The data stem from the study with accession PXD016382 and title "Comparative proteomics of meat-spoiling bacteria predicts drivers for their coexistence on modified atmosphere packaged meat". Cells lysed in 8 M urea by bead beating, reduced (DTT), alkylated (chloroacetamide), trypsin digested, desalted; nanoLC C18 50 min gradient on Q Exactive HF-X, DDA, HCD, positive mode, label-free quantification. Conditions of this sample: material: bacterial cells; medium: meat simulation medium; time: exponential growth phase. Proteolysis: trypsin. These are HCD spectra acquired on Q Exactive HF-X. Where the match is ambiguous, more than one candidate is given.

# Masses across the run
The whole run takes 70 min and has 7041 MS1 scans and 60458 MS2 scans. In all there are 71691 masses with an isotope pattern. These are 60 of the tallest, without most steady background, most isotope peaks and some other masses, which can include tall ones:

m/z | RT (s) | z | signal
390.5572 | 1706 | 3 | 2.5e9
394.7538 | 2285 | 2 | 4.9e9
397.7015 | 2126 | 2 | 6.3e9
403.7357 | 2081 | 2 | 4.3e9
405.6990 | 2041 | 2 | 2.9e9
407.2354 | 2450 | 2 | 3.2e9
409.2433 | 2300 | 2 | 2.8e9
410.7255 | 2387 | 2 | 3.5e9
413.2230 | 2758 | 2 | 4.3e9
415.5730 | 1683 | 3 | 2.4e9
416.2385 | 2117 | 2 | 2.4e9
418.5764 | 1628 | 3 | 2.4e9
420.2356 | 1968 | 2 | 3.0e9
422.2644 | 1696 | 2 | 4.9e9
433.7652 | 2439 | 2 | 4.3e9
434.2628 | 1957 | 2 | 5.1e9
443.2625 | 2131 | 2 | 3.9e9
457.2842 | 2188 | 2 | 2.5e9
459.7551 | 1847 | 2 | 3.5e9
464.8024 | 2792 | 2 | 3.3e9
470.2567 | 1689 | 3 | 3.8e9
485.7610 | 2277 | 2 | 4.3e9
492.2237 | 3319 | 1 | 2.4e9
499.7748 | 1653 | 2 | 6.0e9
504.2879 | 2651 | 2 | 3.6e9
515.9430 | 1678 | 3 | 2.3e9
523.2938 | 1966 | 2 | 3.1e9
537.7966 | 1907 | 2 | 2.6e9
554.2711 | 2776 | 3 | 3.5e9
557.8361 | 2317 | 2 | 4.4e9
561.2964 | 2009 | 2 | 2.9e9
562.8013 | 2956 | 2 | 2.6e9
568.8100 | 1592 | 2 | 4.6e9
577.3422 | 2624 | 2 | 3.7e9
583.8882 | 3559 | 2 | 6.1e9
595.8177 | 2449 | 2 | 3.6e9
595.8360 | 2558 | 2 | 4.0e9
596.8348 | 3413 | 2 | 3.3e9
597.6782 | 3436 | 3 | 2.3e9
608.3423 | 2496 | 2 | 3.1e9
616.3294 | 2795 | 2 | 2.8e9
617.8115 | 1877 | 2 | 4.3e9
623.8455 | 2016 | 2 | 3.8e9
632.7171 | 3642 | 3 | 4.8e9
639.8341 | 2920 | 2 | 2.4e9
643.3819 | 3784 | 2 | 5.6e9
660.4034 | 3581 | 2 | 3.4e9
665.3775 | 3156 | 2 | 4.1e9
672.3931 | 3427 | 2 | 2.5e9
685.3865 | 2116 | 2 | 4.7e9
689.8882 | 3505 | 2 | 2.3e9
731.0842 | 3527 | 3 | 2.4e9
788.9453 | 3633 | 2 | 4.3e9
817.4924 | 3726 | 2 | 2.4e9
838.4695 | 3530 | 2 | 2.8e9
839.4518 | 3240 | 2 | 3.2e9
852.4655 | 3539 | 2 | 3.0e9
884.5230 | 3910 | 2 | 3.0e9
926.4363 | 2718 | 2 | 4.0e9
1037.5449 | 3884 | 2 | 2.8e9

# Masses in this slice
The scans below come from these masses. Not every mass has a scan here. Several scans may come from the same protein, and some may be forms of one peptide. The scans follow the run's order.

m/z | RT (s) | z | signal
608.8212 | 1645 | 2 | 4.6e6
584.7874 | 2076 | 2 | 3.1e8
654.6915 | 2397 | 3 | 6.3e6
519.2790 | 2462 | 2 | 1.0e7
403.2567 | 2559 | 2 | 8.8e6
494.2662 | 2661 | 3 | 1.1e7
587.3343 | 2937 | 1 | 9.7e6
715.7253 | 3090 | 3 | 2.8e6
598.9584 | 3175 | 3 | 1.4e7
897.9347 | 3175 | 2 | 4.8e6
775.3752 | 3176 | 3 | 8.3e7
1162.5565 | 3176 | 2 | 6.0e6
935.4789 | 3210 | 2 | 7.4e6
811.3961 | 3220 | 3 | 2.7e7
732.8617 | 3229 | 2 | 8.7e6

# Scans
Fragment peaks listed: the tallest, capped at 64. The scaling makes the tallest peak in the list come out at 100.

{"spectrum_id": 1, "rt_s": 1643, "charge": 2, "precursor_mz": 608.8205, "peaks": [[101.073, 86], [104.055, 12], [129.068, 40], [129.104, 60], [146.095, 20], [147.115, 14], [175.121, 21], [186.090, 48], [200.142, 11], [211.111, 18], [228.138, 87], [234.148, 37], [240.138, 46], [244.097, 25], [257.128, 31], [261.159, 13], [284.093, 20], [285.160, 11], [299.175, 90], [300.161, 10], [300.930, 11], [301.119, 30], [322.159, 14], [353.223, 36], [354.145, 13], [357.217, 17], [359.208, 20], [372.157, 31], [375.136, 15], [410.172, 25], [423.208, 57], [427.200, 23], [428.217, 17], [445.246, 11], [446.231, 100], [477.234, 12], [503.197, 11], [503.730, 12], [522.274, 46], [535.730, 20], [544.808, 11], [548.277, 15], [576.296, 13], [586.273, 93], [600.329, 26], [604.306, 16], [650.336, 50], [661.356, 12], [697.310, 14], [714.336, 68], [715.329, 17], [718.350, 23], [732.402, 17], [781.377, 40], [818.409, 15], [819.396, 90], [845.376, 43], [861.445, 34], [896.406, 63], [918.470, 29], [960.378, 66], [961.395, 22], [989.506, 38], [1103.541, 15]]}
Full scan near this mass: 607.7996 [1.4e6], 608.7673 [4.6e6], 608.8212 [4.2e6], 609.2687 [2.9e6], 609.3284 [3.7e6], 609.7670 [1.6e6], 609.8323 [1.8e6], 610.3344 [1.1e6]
Fragment matches: -
Interpretation: none found

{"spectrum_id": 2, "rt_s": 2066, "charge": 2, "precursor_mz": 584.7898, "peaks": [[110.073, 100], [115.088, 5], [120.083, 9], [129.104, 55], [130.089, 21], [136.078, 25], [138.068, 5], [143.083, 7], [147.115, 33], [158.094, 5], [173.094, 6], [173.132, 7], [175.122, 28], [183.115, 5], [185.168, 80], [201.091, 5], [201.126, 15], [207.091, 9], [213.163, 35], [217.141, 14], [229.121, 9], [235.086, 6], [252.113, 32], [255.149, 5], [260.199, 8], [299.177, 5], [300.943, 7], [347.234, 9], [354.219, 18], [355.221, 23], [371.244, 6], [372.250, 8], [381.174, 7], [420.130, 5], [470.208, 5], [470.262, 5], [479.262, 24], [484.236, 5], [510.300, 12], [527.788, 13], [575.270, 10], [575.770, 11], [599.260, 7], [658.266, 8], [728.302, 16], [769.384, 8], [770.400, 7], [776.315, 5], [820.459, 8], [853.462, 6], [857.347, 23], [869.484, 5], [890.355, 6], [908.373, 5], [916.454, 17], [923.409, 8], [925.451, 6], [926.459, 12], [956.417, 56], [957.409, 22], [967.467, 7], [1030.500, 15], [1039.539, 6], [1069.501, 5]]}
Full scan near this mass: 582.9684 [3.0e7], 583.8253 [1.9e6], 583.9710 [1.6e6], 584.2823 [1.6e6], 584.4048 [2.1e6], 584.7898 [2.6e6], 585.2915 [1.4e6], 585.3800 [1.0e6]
Fragment matches: y1 +K = 147.115, y4 +EC(cam)Y = 599.260, y5 +E = 728.302, y6 +E = 857.347, y7 +V = 956.417, y8 +I = 1069.501, b2 +VI = 213.163, y1-H2O = 129.104, y1-NH3 = 130.089, a2 = 185.168, imm Y = 136.078
Interpretation: VIVEEEC(cam)YK, probability 99%
Source protein: 7,8-dihydroneopterin aldolase (folB, A0A1D2LGS3)
Further peaks fit a co-eluting peptide: HNFGSDYSLK [z=2] - b2 = 252.113, y2 = 260.199, y3 = 347.234, y4 = 510.300, b6 = 658.266, y7 = 769.384, y8 = 916.454, y9 = 1030.500

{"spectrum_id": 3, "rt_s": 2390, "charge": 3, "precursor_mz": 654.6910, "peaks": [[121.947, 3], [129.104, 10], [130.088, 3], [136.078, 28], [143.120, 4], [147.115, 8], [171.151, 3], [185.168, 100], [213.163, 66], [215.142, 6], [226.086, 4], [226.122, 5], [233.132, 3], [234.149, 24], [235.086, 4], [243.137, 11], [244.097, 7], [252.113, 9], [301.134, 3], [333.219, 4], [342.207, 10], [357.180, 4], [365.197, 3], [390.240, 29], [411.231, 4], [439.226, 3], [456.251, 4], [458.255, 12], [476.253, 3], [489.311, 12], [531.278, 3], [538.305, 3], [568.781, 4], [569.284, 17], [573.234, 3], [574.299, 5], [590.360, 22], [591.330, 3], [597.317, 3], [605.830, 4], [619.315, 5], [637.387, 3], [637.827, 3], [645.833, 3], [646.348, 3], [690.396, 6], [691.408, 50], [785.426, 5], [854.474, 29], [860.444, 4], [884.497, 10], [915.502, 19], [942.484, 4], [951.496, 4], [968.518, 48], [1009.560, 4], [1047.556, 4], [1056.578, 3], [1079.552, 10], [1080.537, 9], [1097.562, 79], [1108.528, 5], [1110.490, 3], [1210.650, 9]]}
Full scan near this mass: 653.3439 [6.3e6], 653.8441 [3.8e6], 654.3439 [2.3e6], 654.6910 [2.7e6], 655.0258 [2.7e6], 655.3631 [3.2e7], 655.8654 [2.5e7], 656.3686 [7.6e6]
Fragment matches: y1 +K = 147.115, y5 = 476.253, y9 = 915.502, y9++ = 458.255, y12++ +NVY = 646.348, b8 = 785.426, b9 +V = 884.497, b10 +Y = 1047.556, y1-NH3 = 130.088, y10-NH3++ = 531.278, y12-NH3++ = 637.827, a2 = 129.104, imm Y = 136.078
Interpretation: VGLSDKANVYPQTLSGGQK, probability 90%
Source protein: Amino acid ABC transporter ATP-binding protein (artR, A0A1D2K1V2)
Further peaks fit a co-eluting peptide: VLENYTTVGVSK [z=2] - b2 = 213.163, y2 = 234.149, y3 = 333.219, b3 = 342.207, y4 = 390.240, b4 = 456.251, y5 = 489.311, y6 = 590.360, b5 = 619.315, y7 = 691.408, y8 = 854.474, y9 = 968.518, y10 = 1097.562, y11 = 1210.650

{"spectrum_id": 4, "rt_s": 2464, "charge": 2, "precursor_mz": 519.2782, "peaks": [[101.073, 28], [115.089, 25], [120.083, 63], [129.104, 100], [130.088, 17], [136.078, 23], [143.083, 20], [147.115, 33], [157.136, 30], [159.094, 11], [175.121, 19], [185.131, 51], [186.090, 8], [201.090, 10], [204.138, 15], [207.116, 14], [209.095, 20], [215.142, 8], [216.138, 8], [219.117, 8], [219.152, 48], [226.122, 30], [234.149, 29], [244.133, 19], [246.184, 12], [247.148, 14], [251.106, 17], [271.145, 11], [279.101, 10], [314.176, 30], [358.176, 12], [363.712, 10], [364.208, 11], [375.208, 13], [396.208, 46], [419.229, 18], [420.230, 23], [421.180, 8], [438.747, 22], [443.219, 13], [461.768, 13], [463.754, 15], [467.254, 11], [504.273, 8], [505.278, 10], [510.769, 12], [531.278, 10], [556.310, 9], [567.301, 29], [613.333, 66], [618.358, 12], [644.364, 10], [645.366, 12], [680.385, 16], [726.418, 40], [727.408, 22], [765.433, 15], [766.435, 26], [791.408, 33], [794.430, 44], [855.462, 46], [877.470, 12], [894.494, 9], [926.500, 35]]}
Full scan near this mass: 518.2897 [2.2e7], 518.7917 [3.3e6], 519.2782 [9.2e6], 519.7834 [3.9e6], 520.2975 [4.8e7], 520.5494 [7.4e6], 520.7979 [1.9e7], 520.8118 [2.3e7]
Fragment matches: y1 +K = 147.115, y2 +S = 234.149, y3 +W = 420.230, y4 +F = 567.301, y5 +I = 680.385, y6 +N = 794.430, y7++ +K = 461.768, b2 +DK = 244.133, b3 +N = 358.176, y1-H2O = 129.104, y1-NH3 = 130.088, b2-H2O = 226.122, a2 = 216.138, p-NH3++ = 510.769, int(NIF) = 375.208, imm F = 120.083, imm W = 159.094
Interpretation: DKNIFWSK, probability 90%
Source protein: Putative phosphatidylglycerol lysyltransferase (BTBSAS_260009, A0A1D2JS79)

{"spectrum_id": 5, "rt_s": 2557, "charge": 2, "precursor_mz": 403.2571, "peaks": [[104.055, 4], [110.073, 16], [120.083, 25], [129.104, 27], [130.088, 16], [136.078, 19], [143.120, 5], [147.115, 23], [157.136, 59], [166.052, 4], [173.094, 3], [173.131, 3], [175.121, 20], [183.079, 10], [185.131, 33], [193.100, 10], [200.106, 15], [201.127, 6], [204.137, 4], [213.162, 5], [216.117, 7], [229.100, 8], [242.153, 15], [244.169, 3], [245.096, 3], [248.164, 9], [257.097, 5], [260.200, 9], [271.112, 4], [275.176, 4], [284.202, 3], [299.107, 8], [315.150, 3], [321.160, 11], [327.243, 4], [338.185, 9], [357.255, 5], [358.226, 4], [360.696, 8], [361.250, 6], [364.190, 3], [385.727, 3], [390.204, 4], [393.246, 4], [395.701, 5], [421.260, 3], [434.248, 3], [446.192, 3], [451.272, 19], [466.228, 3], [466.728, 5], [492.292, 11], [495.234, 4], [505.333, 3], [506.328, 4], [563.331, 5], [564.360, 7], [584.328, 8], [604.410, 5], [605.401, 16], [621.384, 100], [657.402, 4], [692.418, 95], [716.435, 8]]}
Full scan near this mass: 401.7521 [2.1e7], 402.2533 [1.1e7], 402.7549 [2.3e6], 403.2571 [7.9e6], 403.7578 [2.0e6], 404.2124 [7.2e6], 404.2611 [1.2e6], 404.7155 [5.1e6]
Fragment matches: y1 +R = 175.121, y2 +Y = 338.185, y3 +I = 451.272, y4 +L = 564.360, y5 +G = 621.384, y6 +A = 692.418, b2 +IA = 185.131, b3 +G = 242.153, y2-NH3 = 321.160, y3-NH3 = 434.248, a2 = 157.136, int(GLI) = 284.202, imm Y = 136.078
Interpretation: IAGLIYR, probability 98%
Source protein: Putative phosphatidylglycerol lysyltransferase (BTBSAS_260009, A0A1D2JS79)

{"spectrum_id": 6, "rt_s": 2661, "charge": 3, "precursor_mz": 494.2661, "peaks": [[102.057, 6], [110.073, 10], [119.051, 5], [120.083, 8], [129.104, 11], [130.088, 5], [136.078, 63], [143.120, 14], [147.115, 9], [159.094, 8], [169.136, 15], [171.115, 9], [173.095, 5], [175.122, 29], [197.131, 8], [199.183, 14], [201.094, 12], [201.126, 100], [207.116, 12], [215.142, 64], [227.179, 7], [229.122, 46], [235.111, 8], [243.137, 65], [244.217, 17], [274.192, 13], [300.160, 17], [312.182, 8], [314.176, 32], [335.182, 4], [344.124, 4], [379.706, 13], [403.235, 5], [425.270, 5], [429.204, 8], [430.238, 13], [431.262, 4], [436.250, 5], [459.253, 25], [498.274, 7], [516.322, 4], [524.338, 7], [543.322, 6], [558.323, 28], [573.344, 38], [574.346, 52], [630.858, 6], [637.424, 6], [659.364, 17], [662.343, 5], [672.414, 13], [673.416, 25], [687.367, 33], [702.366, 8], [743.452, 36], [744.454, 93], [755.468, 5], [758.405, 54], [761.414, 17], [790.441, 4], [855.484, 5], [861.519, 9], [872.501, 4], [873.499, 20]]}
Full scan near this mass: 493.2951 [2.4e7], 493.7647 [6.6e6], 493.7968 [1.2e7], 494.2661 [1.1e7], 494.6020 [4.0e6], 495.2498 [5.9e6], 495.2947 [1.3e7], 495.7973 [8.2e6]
Fragment matches: y1 +R = 175.122, y3 +HL = 425.270, y4 +V = 524.338, y5 +L = 637.424, y7 +SH = 861.519, y7++ = 431.262, y11++ = 630.858, y12++ +G = 659.364, imm H = 110.073, imm Y = 136.078
Interpretation: YGGNDISHLVHLR, probability 90%
Source protein: Putative phosphatidylglycerol lysyltransferase (BTBSAS_260009, A0A1D2JS79)
Further peaks fit a co-eluting peptide: LEAVGLEVR [z=2] - b2 = 243.137, y2 = 274.192, b3 = 314.176, y3 = 403.235, y4 = 516.322, y5 = 573.344, y6 = 672.414, y7 = 743.452, y8 = 872.501

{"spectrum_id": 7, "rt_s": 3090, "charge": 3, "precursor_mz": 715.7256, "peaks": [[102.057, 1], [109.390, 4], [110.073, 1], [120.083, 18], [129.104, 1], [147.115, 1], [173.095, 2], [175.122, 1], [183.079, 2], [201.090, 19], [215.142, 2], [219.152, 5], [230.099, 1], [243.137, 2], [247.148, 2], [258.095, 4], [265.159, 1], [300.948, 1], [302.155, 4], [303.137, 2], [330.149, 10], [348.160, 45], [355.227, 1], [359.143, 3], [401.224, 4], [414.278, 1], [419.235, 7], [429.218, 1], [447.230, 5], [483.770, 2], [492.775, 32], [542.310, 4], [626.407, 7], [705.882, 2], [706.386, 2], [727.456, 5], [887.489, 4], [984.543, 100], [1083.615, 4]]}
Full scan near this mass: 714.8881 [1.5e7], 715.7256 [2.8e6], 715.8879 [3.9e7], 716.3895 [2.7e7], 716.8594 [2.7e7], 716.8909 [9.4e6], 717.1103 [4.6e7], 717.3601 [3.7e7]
Fragment matches: y1 +K = 147.115, y17++ = 887.489, b2 +LE = 243.137, y3-H2O++ = 173.095, a2 = 215.142
Interpretation: LEEITAGNVIIDGKDLTDTK, probability 60%
Source protein: Amino acid ABC transporter ATP-binding protein (artR, A0A1D2K1V2), if the peptide is right

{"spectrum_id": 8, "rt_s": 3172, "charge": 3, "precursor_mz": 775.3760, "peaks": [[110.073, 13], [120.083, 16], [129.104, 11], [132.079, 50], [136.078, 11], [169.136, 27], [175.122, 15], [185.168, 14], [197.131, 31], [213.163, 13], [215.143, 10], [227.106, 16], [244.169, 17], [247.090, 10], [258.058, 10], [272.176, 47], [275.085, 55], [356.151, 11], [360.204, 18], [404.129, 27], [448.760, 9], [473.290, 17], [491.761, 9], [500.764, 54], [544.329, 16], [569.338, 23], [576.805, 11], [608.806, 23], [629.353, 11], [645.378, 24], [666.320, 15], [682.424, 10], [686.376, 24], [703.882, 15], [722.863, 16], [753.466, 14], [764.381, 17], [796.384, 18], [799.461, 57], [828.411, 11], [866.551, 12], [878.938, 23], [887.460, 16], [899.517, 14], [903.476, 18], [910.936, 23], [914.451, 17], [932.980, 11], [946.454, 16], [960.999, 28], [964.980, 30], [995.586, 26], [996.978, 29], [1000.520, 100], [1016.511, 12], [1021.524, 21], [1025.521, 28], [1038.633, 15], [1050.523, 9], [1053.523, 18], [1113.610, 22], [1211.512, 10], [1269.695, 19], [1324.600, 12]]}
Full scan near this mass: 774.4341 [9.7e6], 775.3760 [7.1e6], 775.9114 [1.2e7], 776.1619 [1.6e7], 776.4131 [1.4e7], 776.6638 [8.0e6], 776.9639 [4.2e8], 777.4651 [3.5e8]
Fragment matches: y1 +R = 175.122, y3 +GQ = 360.204, y4 +L = 473.290, y5 +A = 544.329, y6 +T = 645.378, y9 +PEE = 1000.520, y9++ = 500.764, y10 +L = 1113.610, y12 +GV = 1269.695, y13++ +H = 703.882, y16++ +YGF = 887.460, y17++ +F = 960.999, y18++ +E = 1025.521, b2 +NC(cam) = 275.085, b3 +E = 404.129, b10 = 1211.512, b11 +L = 1324.600, y9-H2O++ = 491.761, y18-H2O++ = 1016.511, b2-NH3 = 258.058, a2 = 247.090, int(VL-CO) = 185.168, int(VL) = 213.163, int(PE) = 227.106, int(PEE) = 356.151, imm H = 110.073, imm F = 120.083, imm Y = 136.078
Interpretation: NC(cam)EFYGFHGVLPEETALGQR, probability 99%
Source protein: 7,8-dihydroneopterin aldolase (folB, A0A1D2LGS3)

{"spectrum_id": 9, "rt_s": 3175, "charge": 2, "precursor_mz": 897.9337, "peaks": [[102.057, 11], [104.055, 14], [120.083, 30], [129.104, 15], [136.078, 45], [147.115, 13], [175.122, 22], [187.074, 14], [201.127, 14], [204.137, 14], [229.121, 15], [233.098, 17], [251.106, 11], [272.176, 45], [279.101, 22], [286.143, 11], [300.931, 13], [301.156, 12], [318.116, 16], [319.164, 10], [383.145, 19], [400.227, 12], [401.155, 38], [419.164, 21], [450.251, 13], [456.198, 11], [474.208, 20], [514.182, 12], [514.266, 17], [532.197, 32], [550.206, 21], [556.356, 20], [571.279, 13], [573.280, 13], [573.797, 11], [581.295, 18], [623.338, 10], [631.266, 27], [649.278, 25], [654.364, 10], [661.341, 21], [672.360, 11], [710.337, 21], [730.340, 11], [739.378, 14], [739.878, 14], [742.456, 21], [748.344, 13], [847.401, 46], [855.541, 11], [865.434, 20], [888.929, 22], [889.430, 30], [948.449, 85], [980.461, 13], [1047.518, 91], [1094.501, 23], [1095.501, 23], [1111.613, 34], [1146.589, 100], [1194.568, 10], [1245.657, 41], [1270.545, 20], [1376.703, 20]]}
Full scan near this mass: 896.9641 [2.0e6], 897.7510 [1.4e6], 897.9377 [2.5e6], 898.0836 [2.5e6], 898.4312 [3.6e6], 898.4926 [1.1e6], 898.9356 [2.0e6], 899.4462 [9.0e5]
Fragment matches: y1 +R = 175.122, y4 +GFA = 450.251, y5 +M = 581.295, y6 +E = 710.337, y9 +VTH = 1047.518, y10 +V = 1146.589, y10++ = 573.797, y11 +V = 1245.657, y11++ = 623.338, y12 +M = 1376.703, y13++ +T = 739.378, b2 +EG = 187.074, b3 +M = 318.116, b4 +T = 419.164, b5 +M = 550.206, b6 +V = 649.278, b7 +V = 748.344, b4-H2O = 401.155, b5-H2O = 532.197, b6-H2O = 631.266, b7-H2O = 730.340, a1 = 102.057, p-H2O++ = 888.929, int(VT) = 201.127, int(MT) = 233.098, imm M = 104.055, imm F = 120.083, y13++ M+1 = 739.878, p-H2O++ M+1 = 889.430
Interpretation: EGMTMVVVTHEMGFAR, probability 99%
Source protein: Amino acid ABC transporter ATP-binding protein (artR, A0A1D2K1V2)

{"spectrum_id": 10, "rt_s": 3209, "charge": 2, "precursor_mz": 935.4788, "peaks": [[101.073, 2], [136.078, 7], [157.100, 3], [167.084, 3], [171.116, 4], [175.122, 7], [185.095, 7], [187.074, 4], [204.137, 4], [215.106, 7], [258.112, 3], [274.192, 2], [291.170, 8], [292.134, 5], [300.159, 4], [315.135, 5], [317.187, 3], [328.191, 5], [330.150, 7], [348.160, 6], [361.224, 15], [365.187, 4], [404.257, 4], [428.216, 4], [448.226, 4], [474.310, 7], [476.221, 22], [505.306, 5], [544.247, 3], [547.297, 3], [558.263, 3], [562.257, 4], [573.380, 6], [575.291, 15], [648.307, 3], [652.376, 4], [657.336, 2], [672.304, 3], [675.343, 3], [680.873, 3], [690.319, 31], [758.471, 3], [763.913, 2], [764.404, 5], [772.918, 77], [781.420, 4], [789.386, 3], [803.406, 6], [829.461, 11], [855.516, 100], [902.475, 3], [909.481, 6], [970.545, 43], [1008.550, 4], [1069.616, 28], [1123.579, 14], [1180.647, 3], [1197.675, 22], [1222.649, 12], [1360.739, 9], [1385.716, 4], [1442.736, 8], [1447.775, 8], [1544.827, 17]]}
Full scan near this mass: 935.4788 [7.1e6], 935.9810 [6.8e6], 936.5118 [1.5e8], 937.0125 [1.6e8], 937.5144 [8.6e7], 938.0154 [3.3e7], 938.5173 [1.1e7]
Fragment matches: y2 +GK = 204.137, y3 +S = 291.170, y4 +L = 404.257, y5 +T = 505.306, y6 +F = 652.376, y7 +E = 781.420, y8 +Q = 909.481, y9 +V = 1008.550, y10 +D = 1123.579, y11 +V = 1222.649, y12 +Y = 1385.716, y13 +G = 1442.736, b2 +IG = 171.116, b3 +E = 300.159, b4 +Q = 428.216, b6 +GY = 648.307, imm Q = 101.073, imm Y = 136.078
Interpretation: IGEQGYVDVQEFTLSGK, probability 99%
Source protein: Putative phosphatidylglycerol lysyltransferase (BTBSAS_260009, A0A1D2JS79)

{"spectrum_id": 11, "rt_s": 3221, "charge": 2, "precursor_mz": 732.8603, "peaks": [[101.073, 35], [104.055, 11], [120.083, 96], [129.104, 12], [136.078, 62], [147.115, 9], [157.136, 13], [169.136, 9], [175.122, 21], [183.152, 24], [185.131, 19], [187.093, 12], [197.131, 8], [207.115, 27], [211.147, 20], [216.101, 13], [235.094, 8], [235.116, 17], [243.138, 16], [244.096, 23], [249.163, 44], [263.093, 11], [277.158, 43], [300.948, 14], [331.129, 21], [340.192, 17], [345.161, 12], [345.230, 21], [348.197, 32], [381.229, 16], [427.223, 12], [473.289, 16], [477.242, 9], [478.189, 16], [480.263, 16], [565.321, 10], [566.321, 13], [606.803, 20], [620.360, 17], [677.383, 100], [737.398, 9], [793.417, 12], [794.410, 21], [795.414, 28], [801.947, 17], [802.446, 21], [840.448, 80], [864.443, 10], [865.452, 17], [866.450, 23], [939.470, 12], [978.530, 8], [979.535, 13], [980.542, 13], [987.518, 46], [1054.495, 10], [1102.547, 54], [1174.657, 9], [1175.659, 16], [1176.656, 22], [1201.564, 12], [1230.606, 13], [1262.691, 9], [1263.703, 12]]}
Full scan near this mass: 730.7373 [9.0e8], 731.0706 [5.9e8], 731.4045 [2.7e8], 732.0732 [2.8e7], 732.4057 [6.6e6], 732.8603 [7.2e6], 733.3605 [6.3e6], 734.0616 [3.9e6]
Fragment matches: y1 +R = 175.122, y3 +GL = 345.230, y4 +Q = 473.289, y5 +F = 620.360, y6 +G = 677.383, y7 +Y = 840.448, y8 +F = 987.518, y9 +D = 1102.547, y10 +Q = 1230.606, y10-H2O++ = 606.803, b3-H2O = 345.161, a2 = 207.115, int(SQ) = 216.101, int(QD) = 244.096, int(SQD) = 331.129, imm Q = 101.073, imm F = 120.083, imm Y = 136.078
Interpretation: FSQDFYGFQGLR, probability 99%
Source protein: Putative phosphatidylglycerol lysyltransferase (BTBSAS_260009, A0A1D2JS79)
Further peaks fit a co-eluting peptide: MMFDGSSIDGFTR [z=2] - b2 = 263.093, y4 = 480.263, y7 = 795.414, y9 = 939.470, y10 = 1054.495, y11 = 1201.564

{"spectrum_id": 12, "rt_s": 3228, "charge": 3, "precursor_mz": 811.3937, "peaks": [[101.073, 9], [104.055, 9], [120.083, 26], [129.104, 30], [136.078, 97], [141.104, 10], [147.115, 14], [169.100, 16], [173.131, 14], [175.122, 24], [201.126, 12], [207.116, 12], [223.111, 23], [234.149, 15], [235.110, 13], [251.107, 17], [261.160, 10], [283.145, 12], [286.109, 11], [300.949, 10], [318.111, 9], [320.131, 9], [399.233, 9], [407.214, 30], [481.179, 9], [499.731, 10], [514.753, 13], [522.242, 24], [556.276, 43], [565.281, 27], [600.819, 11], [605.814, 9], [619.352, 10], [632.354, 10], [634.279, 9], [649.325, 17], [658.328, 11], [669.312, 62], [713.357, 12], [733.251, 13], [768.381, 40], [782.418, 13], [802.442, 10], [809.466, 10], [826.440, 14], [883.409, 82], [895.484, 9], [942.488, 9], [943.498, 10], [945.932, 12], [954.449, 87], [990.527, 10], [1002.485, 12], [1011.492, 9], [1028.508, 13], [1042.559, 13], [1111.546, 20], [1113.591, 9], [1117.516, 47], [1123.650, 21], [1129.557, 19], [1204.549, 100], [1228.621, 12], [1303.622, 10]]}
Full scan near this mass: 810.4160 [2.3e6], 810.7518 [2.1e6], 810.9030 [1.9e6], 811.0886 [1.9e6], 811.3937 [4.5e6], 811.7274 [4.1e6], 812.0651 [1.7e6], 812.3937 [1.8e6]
Fragment matches: y1 +R = 175.122, y3 +TM = 407.214, y4 +D = 522.242, y5 +F = 669.312, y6 +V = 768.381, y7 +D = 883.409, y8 +A = 954.449, y9 +Y = 1117.516, y10 +S = 1204.549, y11 +V = 1303.622, b8 = 826.440, b10 +SD = 1028.508, b10++ = 514.753, b11 +T = 1129.557, b11++ = 565.281, b12 +V = 1228.621, b13++ +S = 658.328, b11-H2O = 1111.546, b11-H2O++ = 556.276, b12-H2O++ = 605.814, b13-H2O++ = 649.325, int(TV-CO) = 173.131, int(TV) = 201.126, int(YA-CO) = 207.116, int(SY-CO) = 223.111, int(YA) = 235.110, int(SY) = 251.107, imm M = 104.055, imm F = 120.083, imm Y = 136.078
Interpretation: IPGKSDEVSDTVSYADVFDTMR, probability 99%
Source protein: 7,8-dihydroneopterin aldolase (folB, A0A1D2LGS3)

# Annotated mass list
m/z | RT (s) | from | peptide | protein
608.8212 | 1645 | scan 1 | unknown | -
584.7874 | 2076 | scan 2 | VIVEEEC(cam)YK | folB
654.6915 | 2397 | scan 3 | VGLSDKANVYPQTLSGGQK | artR
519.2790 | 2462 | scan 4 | DKNIFWSK | Putative phosphatidylglycerol lysyltransferase (A0A1D2JS79)
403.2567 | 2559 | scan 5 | IAGLIYR | Putative phosphatidylglycerol lysyltransferase (A0A1D2JS79)
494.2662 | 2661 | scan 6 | YGGNDISHLVHLR | Putative phosphatidylglycerol lysyltransferase (A0A1D2JS79)
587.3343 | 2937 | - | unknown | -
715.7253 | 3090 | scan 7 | LEEITAGNVIIDGKDLTDTK (uncertain) | artR, if the peptide is right
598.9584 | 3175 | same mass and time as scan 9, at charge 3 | EGMTMVVVTHEMGFAR | artR
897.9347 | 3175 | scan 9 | EGMTMVVVTHEMGFAR | artR
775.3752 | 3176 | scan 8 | NC(cam)EFYGFHGVLPEETALGQR | folB
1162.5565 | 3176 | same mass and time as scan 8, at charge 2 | NC(cam)EFYGFHGVLPEETALGQR | folB
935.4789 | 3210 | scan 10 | IGEQGYVDVQEFTLSGK | Putative phosphatidylglycerol lysyltransferase (A0A1D2JS79)
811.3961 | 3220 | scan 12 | IPGKSDEVSDTVSYADVFDTMR | folB
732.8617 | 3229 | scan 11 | FSQDFYGFQGLR | Putative phosphatidylglycerol lysyltransferase (A0A1D2JS79)

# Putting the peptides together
- Scans 2, 8 and 12: 3 peptides of 7,8-dihydroneopterin aldolase (folB, A0A1D2LGS3). These scans cover residues 8-27 and 40-70 of its 123 residues.
- Scans 3 and 9: 2 peptides of Amino acid ABC transporter ATP-binding protein (artR, A0A1D2K1V2). These scans cover residues 126-144 and 187-202 of its 242 residues. Scan 7 may belong here too.
- Scans 4, 5, 6, 10 and 11: 5 peptides of Putative phosphatidylglycerol lysyltransferase (BTBSAS_260009, A0A1D2JS79). These scans cover residues 535-555, 624-640 and 787-805 of its 875 residues.